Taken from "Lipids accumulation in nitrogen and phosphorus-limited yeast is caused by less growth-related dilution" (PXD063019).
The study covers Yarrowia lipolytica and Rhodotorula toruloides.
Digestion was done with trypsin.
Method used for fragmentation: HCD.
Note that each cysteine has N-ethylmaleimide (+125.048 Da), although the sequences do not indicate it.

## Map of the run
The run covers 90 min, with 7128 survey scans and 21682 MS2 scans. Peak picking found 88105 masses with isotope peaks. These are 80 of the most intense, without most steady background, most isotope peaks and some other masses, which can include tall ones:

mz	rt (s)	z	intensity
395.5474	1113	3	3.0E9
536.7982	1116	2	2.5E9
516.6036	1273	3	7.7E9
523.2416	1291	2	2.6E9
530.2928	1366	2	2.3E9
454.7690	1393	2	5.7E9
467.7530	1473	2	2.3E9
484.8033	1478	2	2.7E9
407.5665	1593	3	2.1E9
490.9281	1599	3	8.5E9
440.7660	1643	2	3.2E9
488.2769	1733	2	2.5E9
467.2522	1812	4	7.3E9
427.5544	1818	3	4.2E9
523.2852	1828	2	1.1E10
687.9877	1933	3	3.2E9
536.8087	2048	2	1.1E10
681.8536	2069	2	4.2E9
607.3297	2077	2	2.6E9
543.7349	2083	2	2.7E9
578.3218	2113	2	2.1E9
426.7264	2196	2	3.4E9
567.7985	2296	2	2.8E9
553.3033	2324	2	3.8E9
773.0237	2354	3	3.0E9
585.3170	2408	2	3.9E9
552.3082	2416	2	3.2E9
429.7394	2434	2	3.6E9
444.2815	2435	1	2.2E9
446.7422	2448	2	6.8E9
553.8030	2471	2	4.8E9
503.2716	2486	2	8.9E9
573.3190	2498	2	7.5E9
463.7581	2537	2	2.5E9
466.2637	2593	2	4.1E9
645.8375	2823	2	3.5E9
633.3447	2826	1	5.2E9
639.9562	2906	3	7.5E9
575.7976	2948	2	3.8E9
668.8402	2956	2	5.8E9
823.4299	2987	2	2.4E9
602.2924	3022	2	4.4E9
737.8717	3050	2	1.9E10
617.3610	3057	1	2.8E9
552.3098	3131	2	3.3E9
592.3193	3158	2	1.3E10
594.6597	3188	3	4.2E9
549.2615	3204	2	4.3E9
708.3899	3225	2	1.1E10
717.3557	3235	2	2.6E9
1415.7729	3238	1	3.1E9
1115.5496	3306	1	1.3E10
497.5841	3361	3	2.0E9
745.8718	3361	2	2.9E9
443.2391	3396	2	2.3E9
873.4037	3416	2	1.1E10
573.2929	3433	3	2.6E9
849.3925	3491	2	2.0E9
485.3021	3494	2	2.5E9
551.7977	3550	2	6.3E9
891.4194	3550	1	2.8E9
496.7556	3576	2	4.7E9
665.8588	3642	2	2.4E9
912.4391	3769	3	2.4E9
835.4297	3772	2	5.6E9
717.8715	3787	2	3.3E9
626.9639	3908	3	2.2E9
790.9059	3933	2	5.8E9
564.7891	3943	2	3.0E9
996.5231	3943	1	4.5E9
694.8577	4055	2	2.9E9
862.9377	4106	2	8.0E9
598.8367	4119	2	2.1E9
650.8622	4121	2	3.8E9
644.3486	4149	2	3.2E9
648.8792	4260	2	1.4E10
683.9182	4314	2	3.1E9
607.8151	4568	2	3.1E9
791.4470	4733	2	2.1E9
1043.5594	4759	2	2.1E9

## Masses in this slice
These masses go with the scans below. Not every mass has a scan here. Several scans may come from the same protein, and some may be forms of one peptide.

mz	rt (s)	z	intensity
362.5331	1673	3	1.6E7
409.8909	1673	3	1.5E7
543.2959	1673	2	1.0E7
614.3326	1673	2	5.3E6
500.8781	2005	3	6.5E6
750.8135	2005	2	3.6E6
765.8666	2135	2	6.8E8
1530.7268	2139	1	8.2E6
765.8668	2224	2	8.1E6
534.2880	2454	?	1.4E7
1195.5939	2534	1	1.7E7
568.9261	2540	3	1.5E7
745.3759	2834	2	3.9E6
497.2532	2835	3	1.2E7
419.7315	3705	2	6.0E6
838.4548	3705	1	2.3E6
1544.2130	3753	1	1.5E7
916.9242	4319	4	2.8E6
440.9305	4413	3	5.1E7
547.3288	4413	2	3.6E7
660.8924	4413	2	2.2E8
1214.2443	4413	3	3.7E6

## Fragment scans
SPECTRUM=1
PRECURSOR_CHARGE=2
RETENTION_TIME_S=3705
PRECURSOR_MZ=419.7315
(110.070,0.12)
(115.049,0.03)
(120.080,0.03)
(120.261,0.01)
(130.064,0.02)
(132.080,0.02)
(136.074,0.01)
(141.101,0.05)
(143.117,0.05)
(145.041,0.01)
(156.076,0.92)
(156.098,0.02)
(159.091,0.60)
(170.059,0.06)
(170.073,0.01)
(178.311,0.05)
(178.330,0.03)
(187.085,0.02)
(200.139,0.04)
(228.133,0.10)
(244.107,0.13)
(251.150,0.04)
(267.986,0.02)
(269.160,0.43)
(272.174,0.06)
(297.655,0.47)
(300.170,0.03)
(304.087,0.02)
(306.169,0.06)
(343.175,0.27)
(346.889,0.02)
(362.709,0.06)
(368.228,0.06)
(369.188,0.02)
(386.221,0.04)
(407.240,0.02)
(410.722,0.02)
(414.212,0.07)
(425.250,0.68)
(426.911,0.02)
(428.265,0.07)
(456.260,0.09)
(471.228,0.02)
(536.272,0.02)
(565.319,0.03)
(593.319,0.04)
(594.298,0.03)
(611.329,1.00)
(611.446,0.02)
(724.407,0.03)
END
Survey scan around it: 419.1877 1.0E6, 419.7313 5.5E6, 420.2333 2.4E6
Rank 1: GGIWGVIH
Est. probability: 0.99
Other candidates: nothing close
Source protein: UDP-glucose 4-epimerase (FGENESH: predicted gene_1.533, A0A0K3C7N3)
Identified fragments:
mz,ion
110.070,imm(H)
115.049,b2
156.076,y1
159.091,imm(W)
200.139,a3
228.133,b3
244.107,internal WG
251.150,y2-H2O
269.160,y2
272.174,internal IW-CO
300.170,internal IW
306.169,y5²⁺
343.175,internal WGV
362.709,y6²⁺
368.228,y3
407.240,y4-H2O
410.722,precursor-H2O²⁺
414.212,b4
425.250,y4
456.260,internal IWGV
471.228,b5
611.329,y5
724.407,y6

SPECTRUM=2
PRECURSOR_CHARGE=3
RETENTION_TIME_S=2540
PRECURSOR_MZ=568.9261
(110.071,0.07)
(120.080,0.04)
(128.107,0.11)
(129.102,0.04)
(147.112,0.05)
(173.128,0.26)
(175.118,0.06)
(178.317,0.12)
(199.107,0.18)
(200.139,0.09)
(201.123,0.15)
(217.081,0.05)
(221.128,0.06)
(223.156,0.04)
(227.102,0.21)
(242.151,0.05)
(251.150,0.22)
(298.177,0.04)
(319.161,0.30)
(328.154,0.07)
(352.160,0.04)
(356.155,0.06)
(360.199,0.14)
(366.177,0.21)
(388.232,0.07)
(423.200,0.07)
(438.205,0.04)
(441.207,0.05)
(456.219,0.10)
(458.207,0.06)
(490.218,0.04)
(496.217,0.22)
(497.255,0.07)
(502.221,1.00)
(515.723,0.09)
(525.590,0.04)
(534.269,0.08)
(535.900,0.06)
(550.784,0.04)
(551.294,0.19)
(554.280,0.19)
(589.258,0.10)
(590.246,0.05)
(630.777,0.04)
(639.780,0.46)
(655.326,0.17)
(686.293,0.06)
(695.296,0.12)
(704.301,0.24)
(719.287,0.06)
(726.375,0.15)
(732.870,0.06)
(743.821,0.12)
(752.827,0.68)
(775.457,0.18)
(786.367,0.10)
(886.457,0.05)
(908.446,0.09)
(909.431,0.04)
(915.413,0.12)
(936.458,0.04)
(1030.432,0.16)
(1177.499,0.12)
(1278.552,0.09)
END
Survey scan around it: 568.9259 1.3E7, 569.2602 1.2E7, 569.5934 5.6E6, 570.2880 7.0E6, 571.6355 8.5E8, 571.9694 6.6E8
Rank 1: VTPETFDEMTGHGQR
Est. probability: 0.99
Other candidates: nothing close
Source protein: histone deacetylase (AAT19DRAFT_16078, A0A2T0A5N9)
Identified fragments:
mz,ion
110.071,imm(H)
120.080,imm(F)
173.128,a2
175.118,y1
199.107,internal TP
201.123,b2
227.102,internal PE
298.177,b3
319.161,y6-H2O²⁺
360.199,y3
458.207,y8²⁺
497.255,y4
502.221,y13³⁺
515.723,y9²⁺
535.900,y14³⁺
554.280,y5
589.258,y10²⁺
590.246,internal PETFD
630.777,y11-H2O²⁺
639.780,y11²⁺
655.326,y6
695.296,y12-H2O²⁺
704.301,y12²⁺
719.287,internal PETFDE
743.821,y13-H2O²⁺
752.827,y13²⁺
786.367,y7
915.413,y8
1030.432,y9
1177.499,y10
1278.552,y11

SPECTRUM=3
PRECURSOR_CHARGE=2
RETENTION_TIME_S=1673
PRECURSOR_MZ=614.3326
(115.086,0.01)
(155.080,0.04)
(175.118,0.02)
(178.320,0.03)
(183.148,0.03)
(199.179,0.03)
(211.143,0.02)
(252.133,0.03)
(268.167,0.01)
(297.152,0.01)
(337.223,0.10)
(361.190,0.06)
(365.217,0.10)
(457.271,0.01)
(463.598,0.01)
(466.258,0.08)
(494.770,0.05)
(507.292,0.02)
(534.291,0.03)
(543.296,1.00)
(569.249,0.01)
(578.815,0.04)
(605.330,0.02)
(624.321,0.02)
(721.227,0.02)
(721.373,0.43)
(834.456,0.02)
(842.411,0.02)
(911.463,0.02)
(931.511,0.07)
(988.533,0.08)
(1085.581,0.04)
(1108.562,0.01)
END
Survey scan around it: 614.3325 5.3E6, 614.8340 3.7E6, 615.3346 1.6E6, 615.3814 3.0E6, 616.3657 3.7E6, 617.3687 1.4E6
Rank 1: AAPGPLPGTGPHR
Est. probability: 0.99
Other candidates: nothing close
Source protein: Phosphatidylethanolamine-binding protein PEBP (FGENESH: predicted gene_1.757, A0A0K3CCK4)
Identified fragments:
mz,ion
115.086,a2
155.080,internal PG
175.118,y1
183.148,internal PL-CO
211.143,internal PL
252.133,internal PGP
268.167,internal GPL
361.190,y7²⁺
365.217,internal PGPL
494.770,y10²⁺
507.292,b6
534.291,y11-H2O²⁺
543.296,y11²⁺
578.815,y12²⁺
605.330,precursor-H2O²⁺
624.321,y6
721.373,y7
834.456,y8
931.511,y9
988.533,y10
1085.581,y11

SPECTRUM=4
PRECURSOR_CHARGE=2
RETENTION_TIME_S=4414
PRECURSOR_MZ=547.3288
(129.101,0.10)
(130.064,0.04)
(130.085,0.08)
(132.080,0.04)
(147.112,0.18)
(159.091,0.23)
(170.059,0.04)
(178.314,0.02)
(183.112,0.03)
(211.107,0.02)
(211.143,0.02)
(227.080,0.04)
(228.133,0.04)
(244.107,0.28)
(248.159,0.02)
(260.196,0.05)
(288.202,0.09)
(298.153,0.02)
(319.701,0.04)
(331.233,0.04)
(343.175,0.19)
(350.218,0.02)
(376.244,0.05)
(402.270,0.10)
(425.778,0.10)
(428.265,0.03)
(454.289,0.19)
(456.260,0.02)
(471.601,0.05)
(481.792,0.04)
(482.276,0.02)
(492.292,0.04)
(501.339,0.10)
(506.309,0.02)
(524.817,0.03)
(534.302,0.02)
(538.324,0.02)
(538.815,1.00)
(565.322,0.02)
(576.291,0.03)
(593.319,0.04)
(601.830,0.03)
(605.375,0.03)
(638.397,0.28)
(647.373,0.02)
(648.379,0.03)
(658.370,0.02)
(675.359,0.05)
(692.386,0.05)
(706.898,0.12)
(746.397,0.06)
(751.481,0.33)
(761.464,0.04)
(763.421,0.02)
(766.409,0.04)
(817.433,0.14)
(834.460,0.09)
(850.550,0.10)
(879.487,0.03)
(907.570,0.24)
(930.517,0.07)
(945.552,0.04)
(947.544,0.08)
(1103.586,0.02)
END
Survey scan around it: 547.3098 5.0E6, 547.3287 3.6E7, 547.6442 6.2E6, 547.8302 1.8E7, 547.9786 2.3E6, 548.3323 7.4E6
Rank 1: WGVIHVAALK
Est. probability: 0.99
Other candidates: nothing close
Source protein: UDP-glucose 4-epimerase (FGENESH: predicted gene_1.533, A0A0K3C7N3)
Identified fragments:
mz,ion
129.101,y1-H2O
130.085,y1-NH3
147.112,y1
159.091,imm(W)
244.107,b2
260.196,y2
319.701,y6²⁺
331.233,y3
343.175,b3
350.218,internal VIH
376.244,y7²⁺
402.270,y4
425.778,y8²⁺
428.265,a4
454.289,y9²⁺
456.260,b4
501.339,y5
538.324,precursor-H2O²⁺
538.815,precursor-NH3²⁺
565.322,a5
593.319,b5
638.397,y6
692.386,b6
751.481,y7
763.421,b7
834.460,b8
850.550,y8
907.570,y9
947.544,b9

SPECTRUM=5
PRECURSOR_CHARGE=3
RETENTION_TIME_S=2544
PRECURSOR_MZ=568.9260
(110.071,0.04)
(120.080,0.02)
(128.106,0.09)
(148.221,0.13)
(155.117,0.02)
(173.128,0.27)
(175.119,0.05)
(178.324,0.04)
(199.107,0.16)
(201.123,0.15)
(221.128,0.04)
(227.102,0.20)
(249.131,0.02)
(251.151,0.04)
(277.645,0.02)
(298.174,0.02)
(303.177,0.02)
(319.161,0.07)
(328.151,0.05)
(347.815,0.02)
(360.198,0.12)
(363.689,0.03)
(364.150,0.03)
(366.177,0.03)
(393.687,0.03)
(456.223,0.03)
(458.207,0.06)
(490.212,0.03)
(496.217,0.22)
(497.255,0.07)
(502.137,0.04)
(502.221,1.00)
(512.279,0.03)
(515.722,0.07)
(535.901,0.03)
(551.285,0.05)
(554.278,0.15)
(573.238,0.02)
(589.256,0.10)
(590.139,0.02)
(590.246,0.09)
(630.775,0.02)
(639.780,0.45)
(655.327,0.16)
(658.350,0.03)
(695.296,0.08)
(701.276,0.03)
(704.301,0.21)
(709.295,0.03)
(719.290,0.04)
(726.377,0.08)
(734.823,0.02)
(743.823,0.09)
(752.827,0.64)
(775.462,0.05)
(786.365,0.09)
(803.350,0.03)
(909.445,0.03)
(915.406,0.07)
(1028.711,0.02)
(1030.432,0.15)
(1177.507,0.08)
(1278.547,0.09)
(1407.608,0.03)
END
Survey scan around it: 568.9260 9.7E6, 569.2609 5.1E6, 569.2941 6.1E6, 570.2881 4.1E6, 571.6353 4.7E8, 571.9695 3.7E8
Same precursor as scan 2 and at about the same time. The peaks in common include scan 2's y10, y10²⁺, y11, y11²⁺, y12²⁺, y13²⁺, y13³⁺ and y14³⁺.
Rank 1: VTPETFDEMTGHGQR
Est. probability: 0.99
Other candidates: nothing close
Source protein: histone deacetylase (AAT19DRAFT_16078, A0A2T0A5N9)
Identified fragments:
mz,ion
110.071,imm(H)
120.080,imm(F)
173.128,a2
175.119,y1
199.107,internal TP
201.123,b2
227.102,internal PE
249.131,y4²⁺
277.645,y5²⁺
298.174,b3
303.177,y2
319.161,y6-H2O²⁺
328.151,internal TPE
360.198,y3
364.150,internal TFD
393.687,y7²⁺
458.207,y8²⁺
497.255,y4
502.221,y13³⁺
515.722,y9²⁺
535.901,y14³⁺
554.278,y5
589.256,y10²⁺
590.246,internal PETFD
630.775,y11-H2O²⁺
639.780,y11²⁺
655.327,y6
695.296,y12-H2O²⁺
704.301,y12²⁺
719.290,internal PETFDE
743.823,y13-H2O²⁺
752.827,y13²⁺
786.365,y7
803.350,y14²⁺
915.406,y8
1030.432,y9
1177.507,y10
1278.547,y11
1407.608,y12

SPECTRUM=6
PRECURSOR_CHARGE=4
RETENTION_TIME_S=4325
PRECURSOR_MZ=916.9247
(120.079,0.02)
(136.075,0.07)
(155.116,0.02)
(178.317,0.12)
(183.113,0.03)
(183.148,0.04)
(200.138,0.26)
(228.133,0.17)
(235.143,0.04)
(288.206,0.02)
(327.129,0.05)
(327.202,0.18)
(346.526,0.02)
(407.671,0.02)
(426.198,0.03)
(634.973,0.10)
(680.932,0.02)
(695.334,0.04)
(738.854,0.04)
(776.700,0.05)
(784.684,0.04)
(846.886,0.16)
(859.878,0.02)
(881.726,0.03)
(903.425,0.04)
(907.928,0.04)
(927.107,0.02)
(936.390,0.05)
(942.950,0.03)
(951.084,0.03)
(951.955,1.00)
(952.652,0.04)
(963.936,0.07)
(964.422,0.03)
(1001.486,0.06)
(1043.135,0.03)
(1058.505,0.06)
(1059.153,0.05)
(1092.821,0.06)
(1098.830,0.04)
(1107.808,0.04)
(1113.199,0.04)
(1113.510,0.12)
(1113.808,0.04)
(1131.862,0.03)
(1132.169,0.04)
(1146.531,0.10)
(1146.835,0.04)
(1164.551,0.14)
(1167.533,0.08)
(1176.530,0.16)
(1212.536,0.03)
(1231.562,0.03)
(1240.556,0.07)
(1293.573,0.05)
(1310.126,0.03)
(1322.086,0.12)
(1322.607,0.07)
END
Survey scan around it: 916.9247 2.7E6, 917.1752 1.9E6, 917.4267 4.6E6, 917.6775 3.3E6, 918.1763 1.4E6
Rank 1: NLVYSSSATVYGAPDNVPISESSPLRPESCYGR with an aluminium ion in place of three protons (+23.958 Da) (unlocalised)
Est. probability: 0.40
Other candidates: nothing close
Source protein: UDP-glucose 4-epimerase (FGENESH: predicted gene_1.533, A0A0K3C7N3), if the peptide is right
Identified fragments:
mz,ion
136.075,imm(Y)
200.138,a2
228.133,b2
327.202,b3
634.973,y16³⁺
695.334,y11²⁺
738.854,y12²⁺
784.684,y20³⁺
846.886,y14²⁺
881.726,y23³⁺
903.425,y15²⁺
936.390,y7
942.950,y16-H2O²⁺
951.955,y16²⁺
1001.486,y17²⁺
1058.505,y18²⁺
1059.153,y29³⁺
1113.510,y30³⁺
1146.531,y31³⁺
1167.533,y20-H2O²⁺
1176.530,y20²⁺
1231.562,y22-H2O²⁺
1240.556,y22²⁺
1322.086,y23²⁺

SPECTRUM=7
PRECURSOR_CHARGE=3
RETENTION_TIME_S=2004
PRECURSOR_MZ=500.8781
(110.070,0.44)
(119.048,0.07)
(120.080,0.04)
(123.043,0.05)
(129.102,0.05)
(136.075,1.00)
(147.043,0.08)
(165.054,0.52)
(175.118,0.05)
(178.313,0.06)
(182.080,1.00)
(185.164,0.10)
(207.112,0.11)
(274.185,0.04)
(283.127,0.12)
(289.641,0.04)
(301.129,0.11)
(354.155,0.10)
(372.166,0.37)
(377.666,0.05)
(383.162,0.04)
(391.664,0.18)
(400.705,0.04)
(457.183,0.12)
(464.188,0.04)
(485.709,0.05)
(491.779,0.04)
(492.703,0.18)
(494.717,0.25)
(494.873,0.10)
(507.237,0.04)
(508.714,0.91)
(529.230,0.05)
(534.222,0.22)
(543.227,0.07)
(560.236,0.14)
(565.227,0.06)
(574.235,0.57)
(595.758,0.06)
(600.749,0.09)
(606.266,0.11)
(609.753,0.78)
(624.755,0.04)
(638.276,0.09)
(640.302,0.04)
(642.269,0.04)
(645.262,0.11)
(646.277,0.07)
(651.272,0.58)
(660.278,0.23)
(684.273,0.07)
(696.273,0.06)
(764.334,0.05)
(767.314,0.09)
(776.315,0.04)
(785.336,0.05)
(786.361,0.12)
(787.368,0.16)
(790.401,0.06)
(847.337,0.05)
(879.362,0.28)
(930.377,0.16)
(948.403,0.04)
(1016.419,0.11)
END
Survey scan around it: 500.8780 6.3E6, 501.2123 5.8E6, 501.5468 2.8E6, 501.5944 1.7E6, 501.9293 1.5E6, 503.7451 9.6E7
Rank 1: AYHYAGTDHMATY
Est. probability: 0.99
Other candidates: nothing close
Source protein: BY PROTMAP: gi|342319718|gb|EGU11665.1| DnaJ domain containing protein [Rhodotorula glutinis ATCC 204091] (FGENESH: predicted gene_6.372, A0A0K3CCW0)
Identified fragments:
mz,ion
110.070,imm(H)
136.075,imm(Y)
182.080,y1
207.112,a2
283.127,y2
301.129,internal YH
354.155,b3-H2O
372.166,b3
464.188,internal YHY
494.873,precursor-H2O³⁺
508.714,b9²⁺
574.235,b10²⁺
600.749,b11-H2O²⁺
606.266,b5
609.753,b11²⁺
624.755,y11-H2O²⁺
651.272,b12-H2O²⁺
660.278,b12²⁺
764.334,b7
879.362,b8
1016.419,b9

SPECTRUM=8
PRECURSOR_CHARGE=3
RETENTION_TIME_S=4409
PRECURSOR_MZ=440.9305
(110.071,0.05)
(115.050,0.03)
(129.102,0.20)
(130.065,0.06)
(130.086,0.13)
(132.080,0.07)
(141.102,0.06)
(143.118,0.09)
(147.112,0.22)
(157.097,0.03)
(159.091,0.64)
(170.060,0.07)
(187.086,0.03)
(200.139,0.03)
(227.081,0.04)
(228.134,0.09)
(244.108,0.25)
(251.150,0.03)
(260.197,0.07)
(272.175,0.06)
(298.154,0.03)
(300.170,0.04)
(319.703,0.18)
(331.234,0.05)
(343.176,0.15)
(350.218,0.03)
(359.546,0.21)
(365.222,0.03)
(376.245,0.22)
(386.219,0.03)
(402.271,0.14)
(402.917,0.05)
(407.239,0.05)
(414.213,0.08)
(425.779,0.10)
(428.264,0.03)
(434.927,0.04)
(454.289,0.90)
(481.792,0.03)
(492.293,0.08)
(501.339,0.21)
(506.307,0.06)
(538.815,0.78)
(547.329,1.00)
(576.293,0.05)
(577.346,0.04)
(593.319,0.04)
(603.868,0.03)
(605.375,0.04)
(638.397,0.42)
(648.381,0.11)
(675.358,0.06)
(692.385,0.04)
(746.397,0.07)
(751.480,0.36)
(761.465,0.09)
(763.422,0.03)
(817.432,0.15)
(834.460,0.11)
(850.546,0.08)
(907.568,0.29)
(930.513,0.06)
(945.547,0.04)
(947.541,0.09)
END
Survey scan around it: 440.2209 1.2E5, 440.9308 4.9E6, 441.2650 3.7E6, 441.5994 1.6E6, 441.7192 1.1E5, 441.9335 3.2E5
Against scan 4, the neutral mass is about 227.13 Da heavier. The two peak together, so the shorter may have broken off the longer in the ion source. Shared peaks include scan 4's y6, y6²⁺, y7, y7²⁺, y8, y8²⁺, y9 and y9²⁺.
Rank 1: GGIWGVIHVAALK
Est. probability: 0.99
Other candidates: nothing close
Source protein: UDP-glucose 4-epimerase (FGENESH: predicted gene_1.533, A0A0K3C7N3)
Identified fragments:
mz,ion
110.071,imm(H)
115.050,b2
129.102,y1-H2O
130.086,y1-NH3
147.112,y1
157.097,internal GV
159.091,imm(W)
200.139,a3
228.134,b3
244.108,internal WG
251.150,internal IH
260.197,y2
272.175,internal IW-CO
300.170,internal IW
319.703,y6²⁺
331.234,y3
343.176,internal WGV
350.218,internal VIH
365.222,y10³⁺
376.245,y7²⁺
386.219,a4
402.271,y4
402.917,y11³⁺
407.239,internal GVIH
414.213,b4
425.779,y8²⁺
434.927,precursor-H2O³⁺
454.289,y9²⁺
501.339,y5
538.815,y10-NH3²⁺
547.329,y10²⁺
603.868,y11²⁺
638.397,y6
751.480,y7
850.546,y8
907.568,y9

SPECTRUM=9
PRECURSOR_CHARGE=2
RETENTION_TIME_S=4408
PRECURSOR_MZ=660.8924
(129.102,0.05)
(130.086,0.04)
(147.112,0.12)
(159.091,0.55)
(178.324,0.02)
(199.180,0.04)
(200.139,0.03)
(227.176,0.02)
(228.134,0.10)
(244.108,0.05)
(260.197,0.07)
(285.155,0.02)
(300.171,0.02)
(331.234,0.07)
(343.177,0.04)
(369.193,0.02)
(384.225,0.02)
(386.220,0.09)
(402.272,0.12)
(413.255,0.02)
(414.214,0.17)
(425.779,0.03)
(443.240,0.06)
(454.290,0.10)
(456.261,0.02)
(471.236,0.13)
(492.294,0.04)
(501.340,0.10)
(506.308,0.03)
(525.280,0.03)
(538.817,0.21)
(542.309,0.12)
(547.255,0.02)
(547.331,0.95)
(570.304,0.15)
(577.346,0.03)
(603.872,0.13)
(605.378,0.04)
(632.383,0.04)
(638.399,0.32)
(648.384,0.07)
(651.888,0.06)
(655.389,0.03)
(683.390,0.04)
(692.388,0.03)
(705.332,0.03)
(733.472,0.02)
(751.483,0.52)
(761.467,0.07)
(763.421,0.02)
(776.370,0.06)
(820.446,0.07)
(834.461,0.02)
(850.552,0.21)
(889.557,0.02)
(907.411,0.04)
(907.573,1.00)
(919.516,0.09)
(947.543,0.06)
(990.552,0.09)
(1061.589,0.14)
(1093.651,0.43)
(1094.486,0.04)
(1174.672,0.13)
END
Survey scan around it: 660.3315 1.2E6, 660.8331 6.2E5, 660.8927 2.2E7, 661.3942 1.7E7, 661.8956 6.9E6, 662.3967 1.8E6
Same neutral mass as scan 8, at another charge and at about the same time. Recurring here: scan 8's y6, y7, y8, y8²⁺, y9, y9²⁺, y10²⁺ and y11²⁺.
Rank 1: GGIWGVIHVAALK
Est. probability: 0.99
Other candidates: nothing close
Source protein: UDP-glucose 4-epimerase (FGENESH: predicted gene_1.533, A0A0K3C7N3)
Identified fragments:
mz,ion
129.102,y1-H2O
130.086,y1-NH3
147.112,y1
159.091,imm(W)
200.139,a3
228.134,b3
244.108,internal WG
260.197,y2
300.171,internal IW
331.234,y3
343.177,internal WGV
386.220,a4
402.272,y4
414.214,b4
425.779,y8²⁺
443.240,a5
454.290,y9²⁺
456.261,internal IWGV
471.236,b5
501.340,y5
538.817,y10-NH3²⁺
542.309,a6
547.331,y10²⁺
570.304,b6
603.872,y11²⁺
632.383,y12²⁺
638.399,y6
651.888,precursor-H2O²⁺
655.389,a7
683.390,b7
751.483,y7
820.446,b8
850.552,y8
907.573,y9
919.516,b9
990.552,b10
1061.589,b11
1093.651,y10
1174.672,b12
Looks chimeric with: ILWMAESQWR [z=2] - b2 227.176, b3 413.255, y5 705.332, y6 776.370, y7 907.411

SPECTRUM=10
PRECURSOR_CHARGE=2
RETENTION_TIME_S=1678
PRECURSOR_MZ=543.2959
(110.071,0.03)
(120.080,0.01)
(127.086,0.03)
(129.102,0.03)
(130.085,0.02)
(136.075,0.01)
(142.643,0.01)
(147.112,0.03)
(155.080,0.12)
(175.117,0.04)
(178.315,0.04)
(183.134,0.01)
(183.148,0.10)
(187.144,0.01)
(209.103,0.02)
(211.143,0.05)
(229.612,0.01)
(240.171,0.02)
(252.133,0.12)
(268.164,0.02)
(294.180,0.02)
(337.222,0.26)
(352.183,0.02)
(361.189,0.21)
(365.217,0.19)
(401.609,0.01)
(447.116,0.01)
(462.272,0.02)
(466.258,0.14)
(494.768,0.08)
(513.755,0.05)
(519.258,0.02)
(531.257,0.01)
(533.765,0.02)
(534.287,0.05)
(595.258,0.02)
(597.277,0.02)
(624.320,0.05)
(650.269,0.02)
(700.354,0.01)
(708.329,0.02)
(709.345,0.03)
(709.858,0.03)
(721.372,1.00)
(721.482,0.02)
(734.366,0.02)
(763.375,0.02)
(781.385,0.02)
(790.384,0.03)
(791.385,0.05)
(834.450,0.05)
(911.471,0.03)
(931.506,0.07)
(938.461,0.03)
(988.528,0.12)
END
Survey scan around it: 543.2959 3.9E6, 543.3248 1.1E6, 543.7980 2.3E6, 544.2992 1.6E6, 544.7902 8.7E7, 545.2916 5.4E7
Against scan 3, this peptide measures about 142.07 Da lighter. The two peak together, so the shorter may have broken off the longer in the ion source. The peaks in common include that scan's y1, y6, y7, y7²⁺, y8, y9, y10 and y10²⁺. Moved by the same mass: that scan's b6 to 365.217 (b4 here).
Rank 1: PGPLPGTGPHR
Est. probability: 0.99
Other candidates: nothing close
Source protein: Phosphatidylethanolamine-binding protein PEBP (FGENESH: predicted gene_1.757, A0A0K3CCK4)
Identified fragments:
mz,ion
110.071,imm(H)
127.086,a2
155.080,b2
175.117,y1
183.148,internal PL-CO
211.143,internal PL
252.133,b3
268.164,internal GPL
337.222,a4
352.183,y7-H2O²⁺
361.189,y7²⁺
365.217,b4
462.272,b5
494.768,y10²⁺
534.287,precursor-H2O²⁺
624.320,y6
721.372,y7
834.450,y8
911.471,b10
931.506,y9
988.528,y10

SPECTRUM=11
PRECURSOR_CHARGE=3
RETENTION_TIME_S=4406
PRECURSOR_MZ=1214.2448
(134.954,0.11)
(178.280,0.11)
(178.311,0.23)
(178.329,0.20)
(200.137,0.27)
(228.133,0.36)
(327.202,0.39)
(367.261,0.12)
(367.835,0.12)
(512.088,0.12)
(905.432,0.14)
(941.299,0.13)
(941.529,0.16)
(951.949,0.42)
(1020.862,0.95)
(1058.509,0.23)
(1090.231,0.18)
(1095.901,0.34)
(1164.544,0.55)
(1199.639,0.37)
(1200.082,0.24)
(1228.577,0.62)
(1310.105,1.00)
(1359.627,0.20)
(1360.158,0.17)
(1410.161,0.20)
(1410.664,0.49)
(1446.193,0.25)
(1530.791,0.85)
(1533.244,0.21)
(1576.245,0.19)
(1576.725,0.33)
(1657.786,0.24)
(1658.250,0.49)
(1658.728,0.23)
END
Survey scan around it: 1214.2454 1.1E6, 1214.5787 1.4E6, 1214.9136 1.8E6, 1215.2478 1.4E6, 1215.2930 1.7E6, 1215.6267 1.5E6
Rank 1: NLVYSSSATVYGAPDNVPISESSPLRPESCYGR
Est. probability: 0.90
Other candidates: nothing close
Source protein: UDP-glucose 4-epimerase (FGENESH: predicted gene_1.533, A0A0K3C7N3)
Identified fragments:
mz,ion
200.137,a2
228.133,b2
327.202,b3
905.432,b9-H2O
951.949,y16²⁺
1058.509,y18²⁺
1164.544,y20²⁺
1200.082,y21²⁺
1228.577,y22²⁺
1310.105,y23²⁺
1359.627,y24²⁺
1410.161,y25²⁺
1410.664,b14
1576.245,y29²⁺
1657.786,y30²⁺

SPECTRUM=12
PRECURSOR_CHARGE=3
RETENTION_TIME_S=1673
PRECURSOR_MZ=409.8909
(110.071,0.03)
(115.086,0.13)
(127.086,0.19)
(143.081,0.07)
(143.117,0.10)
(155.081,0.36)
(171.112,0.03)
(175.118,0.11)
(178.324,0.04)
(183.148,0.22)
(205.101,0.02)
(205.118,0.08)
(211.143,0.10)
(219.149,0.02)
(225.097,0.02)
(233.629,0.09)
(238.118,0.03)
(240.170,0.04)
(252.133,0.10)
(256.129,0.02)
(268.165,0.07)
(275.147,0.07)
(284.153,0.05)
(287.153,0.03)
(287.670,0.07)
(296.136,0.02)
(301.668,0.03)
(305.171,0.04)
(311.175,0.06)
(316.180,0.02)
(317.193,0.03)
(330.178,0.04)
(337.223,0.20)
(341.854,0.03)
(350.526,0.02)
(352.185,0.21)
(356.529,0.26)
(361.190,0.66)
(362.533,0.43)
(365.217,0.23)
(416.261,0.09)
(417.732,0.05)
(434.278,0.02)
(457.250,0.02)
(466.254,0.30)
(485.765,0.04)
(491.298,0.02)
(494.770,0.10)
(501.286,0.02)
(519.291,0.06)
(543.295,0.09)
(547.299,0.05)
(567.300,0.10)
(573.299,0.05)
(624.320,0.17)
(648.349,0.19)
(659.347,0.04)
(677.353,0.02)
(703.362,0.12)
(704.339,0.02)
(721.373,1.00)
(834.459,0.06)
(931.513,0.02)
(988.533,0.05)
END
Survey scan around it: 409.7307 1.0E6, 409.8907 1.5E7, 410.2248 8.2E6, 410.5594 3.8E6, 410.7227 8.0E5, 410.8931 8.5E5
The same neutral mass as scan 3, at another charge and at about the same time. Shared peaks include scan 3's y6, y7, y7²⁺, y8, y9, y10, y10²⁺ and y11²⁺.
Rank 1: AAPGPLPGTGPHR
Est. probability: 0.99
Other candidates: nothing close
Source protein: Phosphatidylethanolamine-binding protein PEBP (FGENESH: predicted gene_1.757, A0A0K3CCK4)
Identified fragments:
mz,ion
110.071,imm(H)
115.086,a2
127.086,internal PG-CO
143.081,b2
155.081,internal PG
175.118,y1
183.148,internal PL-CO
205.118,y3²⁺
211.143,internal PL
233.629,y4²⁺
238.118,internal PGT-H2O
252.133,internal PGP
256.129,internal PGT
268.165,internal GPL
275.147,y5-H2O²⁺
284.153,y5²⁺
352.185,y7-H2O²⁺
361.190,y7²⁺
362.533,y11³⁺
365.217,internal PGPL
417.732,y8²⁺
457.250,y9-H2O²⁺
466.254,y4
485.765,y10-H2O²⁺
494.770,y10²⁺
519.291,internal PGPLPG
543.295,y11²⁺
567.300,y5
624.320,y6
703.362,y7-H2O
704.339,y7-NH3
721.373,y7
834.459,y8
931.513,y9
988.533,y10

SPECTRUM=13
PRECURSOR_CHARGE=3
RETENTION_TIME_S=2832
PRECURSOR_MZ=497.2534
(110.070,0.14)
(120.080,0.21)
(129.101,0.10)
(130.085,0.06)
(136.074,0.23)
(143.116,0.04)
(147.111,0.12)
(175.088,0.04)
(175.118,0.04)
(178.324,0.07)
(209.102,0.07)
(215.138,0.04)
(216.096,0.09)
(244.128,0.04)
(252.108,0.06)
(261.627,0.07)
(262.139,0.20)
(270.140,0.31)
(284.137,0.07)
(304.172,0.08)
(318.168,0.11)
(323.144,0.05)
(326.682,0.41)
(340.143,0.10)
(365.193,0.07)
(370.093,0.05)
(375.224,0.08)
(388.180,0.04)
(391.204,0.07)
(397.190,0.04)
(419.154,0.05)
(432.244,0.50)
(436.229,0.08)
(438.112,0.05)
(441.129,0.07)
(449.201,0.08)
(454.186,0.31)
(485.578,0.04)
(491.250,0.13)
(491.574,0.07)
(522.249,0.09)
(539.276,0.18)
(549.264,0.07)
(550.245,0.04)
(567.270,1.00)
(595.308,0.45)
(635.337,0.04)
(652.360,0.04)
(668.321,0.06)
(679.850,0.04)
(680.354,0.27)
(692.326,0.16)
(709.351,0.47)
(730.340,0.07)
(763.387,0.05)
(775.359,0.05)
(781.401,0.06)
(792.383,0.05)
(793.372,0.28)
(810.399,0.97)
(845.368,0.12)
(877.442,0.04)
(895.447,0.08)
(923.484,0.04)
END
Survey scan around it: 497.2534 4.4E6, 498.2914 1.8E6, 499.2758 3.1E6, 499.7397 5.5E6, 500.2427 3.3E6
Rank 1: MAHNLITNYGLDK
Est. probability: 0.99
Other candidates: nothing close
Source protein: histone deacetylase (AAT19DRAFT_16078, A0A2T0A5N9)
Identified fragments:
mz,ion
110.070,imm(H)
129.101,y1-H2O
130.085,y1-NH3
136.074,imm(Y)
147.111,y1
175.088,a2
209.102,internal AH
215.138,internal IT
216.096,internal TN
244.128,y2-H2O
252.108,internal HN
262.139,y2
284.137,b5²⁺
323.144,internal AHN
340.143,b3
365.193,internal HNL
375.224,y3
391.204,b7²⁺
397.190,y7-NH3²⁺
432.244,y4
436.229,internal AHNL
449.201,internal YGLD
454.186,b4
491.250,precursor-H2O³⁺
491.574,precursor-NH3³⁺
539.276,a5
549.264,b5-H2O
550.245,b5-NH3
567.270,b5
595.308,y5
635.337,y11-H2O²⁺
652.360,a6
679.850,y12²⁺
680.354,b6
692.326,y6-NH3
709.351,y6
763.387,b7-H2O
781.401,b7
792.383,y7-H2O
793.372,y7-NH3
810.399,y7
877.442,b8-H2O
895.447,b8
923.484,y8

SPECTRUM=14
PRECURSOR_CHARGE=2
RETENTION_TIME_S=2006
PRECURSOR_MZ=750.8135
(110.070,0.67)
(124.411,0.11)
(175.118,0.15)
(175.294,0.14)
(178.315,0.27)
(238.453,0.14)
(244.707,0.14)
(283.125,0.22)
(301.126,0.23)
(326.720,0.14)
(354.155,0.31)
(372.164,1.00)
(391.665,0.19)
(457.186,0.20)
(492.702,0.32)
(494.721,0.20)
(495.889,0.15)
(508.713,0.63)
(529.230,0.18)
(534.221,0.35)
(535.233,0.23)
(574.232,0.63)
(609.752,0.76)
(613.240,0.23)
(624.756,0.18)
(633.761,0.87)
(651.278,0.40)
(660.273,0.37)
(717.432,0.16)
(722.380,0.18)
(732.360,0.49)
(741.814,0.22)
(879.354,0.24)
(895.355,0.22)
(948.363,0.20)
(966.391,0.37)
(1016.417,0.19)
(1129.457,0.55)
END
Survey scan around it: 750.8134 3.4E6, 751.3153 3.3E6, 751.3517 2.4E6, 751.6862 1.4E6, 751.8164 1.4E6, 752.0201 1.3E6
Same neutral mass as scan 7, at another charge and at about the same time. The peaks in common include scan 7's b3, b8, b9, b9²⁺, b10²⁺, b11²⁺, b12²⁺ and y2.
Rank 1: AYHYAGTDHMATY
Est. probability: 0.99
Other candidates: nothing close
Source protein: BY PROTMAP: gi|342319718|gb|EGU11665.1| DnaJ domain containing protein [Rhodotorula glutinis ATCC 204091] (FGENESH: predicted gene_6.372, A0A0K3CCW0)
Identified fragments:
mz,ion
110.070,imm(H)
283.125,y2
301.126,internal YH
354.155,b3-H2O
372.164,b3
508.713,b9²⁺
535.233,b4
574.232,b10²⁺
609.752,b11²⁺
624.756,y11-H2O²⁺
633.761,y11²⁺
660.273,b12²⁺
741.814,precursor-H2O²⁺
879.354,b8
895.355,y8
966.391,y9
1016.417,b9
1129.457,y10

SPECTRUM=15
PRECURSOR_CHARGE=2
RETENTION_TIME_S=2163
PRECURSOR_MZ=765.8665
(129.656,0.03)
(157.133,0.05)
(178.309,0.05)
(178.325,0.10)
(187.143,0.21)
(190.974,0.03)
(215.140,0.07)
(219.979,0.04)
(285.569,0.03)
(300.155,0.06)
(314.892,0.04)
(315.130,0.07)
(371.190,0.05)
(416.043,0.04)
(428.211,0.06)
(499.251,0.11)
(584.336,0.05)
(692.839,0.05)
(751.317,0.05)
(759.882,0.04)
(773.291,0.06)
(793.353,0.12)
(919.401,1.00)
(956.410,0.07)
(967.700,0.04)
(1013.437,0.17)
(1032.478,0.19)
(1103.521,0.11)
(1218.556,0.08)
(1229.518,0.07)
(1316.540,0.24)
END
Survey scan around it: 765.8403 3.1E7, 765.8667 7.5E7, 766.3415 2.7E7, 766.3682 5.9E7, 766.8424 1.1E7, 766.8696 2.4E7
Rank 1: LAQDALPASASDEDK
Est. probability: 0.90
Other candidates: nothing close
Source protein: UDP-glucose 4-epimerase (FGENESH: predicted gene_1.533, A0A0K3C7N3)
Identified fragments:
mz,ion
157.133,a2
300.155,internal DAL
315.130,internal AQD
428.211,b4
499.251,b5
751.317,y7
919.401,y9
1032.478,y10
1103.521,y11
1218.556,y12

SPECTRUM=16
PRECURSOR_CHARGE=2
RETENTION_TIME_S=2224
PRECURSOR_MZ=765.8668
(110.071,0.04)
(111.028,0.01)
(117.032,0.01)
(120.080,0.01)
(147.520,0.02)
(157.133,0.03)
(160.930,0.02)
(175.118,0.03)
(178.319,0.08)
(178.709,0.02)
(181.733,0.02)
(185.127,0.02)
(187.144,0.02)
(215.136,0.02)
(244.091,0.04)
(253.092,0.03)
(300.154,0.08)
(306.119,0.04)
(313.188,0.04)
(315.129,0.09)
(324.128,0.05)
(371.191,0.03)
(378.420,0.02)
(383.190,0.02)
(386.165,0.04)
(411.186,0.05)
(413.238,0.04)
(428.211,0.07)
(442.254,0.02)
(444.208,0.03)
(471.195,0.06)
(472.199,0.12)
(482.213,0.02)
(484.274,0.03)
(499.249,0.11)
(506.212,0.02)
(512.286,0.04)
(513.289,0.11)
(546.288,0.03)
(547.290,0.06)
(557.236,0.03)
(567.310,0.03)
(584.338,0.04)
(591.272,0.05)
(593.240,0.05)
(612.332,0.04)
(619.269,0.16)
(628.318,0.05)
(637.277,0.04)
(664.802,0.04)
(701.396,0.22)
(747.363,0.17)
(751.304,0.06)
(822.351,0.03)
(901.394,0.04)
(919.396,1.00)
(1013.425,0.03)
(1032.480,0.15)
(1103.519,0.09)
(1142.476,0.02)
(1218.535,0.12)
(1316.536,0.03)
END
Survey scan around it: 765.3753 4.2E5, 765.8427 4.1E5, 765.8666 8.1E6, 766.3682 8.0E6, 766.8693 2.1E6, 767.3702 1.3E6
The same precursor as scan 15. Recurring here: scan 15's b4, b5, y7, y9, y10, y11 and y12.
Rank 1: LAQDALPASASDEDK
Est. probability: 0.99
Other candidates: nothing close
Source protein: UDP-glucose 4-epimerase (FGENESH: predicted gene_1.533, A0A0K3C7N3)
Identified fragments:
mz,ion
157.133,a2
185.127,b2
244.091,internal QD
300.154,internal DAL
313.188,b3
315.129,internal AQD
386.165,internal AQDA
411.186,b4-NH3
428.211,b4
499.249,b5
506.212,y4
584.338,a6
593.240,y5
612.332,b6
664.802,y13-H2O²⁺
751.304,y7
822.351,y8
901.394,y9-H2O
919.396,y9
1032.480,y10
1103.519,y11
1218.535,y12

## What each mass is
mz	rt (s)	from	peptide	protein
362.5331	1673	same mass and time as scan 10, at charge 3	PGPLPGTGPHR	Phosphatidylethanolamine-binding protein PEBP (A0A0K3CCK4)
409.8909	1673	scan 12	AAPGPLPGTGPHR	Phosphatidylethanolamine-binding protein PEBP (A0A0K3CCK4)
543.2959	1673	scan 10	PGPLPGTGPHR	Phosphatidylethanolamine-binding protein PEBP (A0A0K3CCK4)
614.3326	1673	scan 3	AAPGPLPGTGPHR	Phosphatidylethanolamine-binding protein PEBP (A0A0K3CCK4)
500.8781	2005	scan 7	AYHYAGTDHMATY	BY PROTMAP: gi|342319718|gb|EGU11665.1| DnaJ domain containing protein [Rhodotorula glutinis ATCC 204091] (A0A0K3CCW0)
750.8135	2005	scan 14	AYHYAGTDHMATY	BY PROTMAP: gi|342319718|gb|EGU11665.1| DnaJ domain containing protein [Rhodotorula glutinis ATCC 204091] (A0A0K3CCW0)
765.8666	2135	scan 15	LAQDALPASASDEDK	UDP-glucose 4-epimerase (A0A0K3C7N3)
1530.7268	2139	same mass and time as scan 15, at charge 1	LAQDALPASASDEDK	UDP-glucose 4-epimerase (A0A0K3C7N3)
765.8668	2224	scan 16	LAQDALPASASDEDK	UDP-glucose 4-epimerase (A0A0K3C7N3)
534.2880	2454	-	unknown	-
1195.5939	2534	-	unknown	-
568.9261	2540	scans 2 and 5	VTPETFDEMTGHGQR	histone deacetylase (A0A2T0A5N9)
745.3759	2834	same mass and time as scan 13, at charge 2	MAHNLITNYGLDK	histone deacetylase (A0A2T0A5N9)
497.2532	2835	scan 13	MAHNLITNYGLDK	histone deacetylase (A0A2T0A5N9)
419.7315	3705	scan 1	GGIWGVIH	UDP-glucose 4-epimerase (A0A0K3C7N3)
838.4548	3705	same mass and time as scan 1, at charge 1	GGIWGVIH	UDP-glucose 4-epimerase (A0A0K3C7N3)
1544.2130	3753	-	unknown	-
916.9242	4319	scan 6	NLVYSSSATVYGAPDNVPISESSPLRPESCYGR with an aluminium ion in place of three protons (+23.958 Da); the site is not settled (only a guess)	UDP-glucose 4-epimerase (A0A0K3C7N3), if the peptide is right
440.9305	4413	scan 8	GGIWGVIHVAALK	UDP-glucose 4-epimerase (A0A0K3C7N3)
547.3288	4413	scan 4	WGVIHVAALK	UDP-glucose 4-epimerase (A0A0K3C7N3)
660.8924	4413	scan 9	GGIWGVIHVAALK	UDP-glucose 4-epimerase (A0A0K3C7N3)
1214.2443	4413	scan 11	NLVYSSSATVYGAPDNVPISESSPLRPESCYGR	UDP-glucose 4-epimerase (A0A0K3C7N3)

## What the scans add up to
- Scans 1, 4, 8, 9, 11, 15 and 16: 5 peptides of UDP-glucose 4-epimerase (FGENESH: predicted gene_1.533, A0A0K3C7N3). These scans cover residues 53-67, 96-108 and 142-174 of its 380 residues. Scan 6 may belong here too.
- Scans 2, 5 and 13: 2 peptides of histone deacetylase (AAT19DRAFT_16078, A0A2T0A5N9). These scans cover residues 48-60 and 90-104 of its 572 residues.
- Scans 3, 10 and 12: 2 peptides of Phosphatidylethanolamine-binding protein PEBP (FGENESH: predicted gene_1.757, A0A0K3CCK4). These scans cover residues 160-172 of its 294 residues.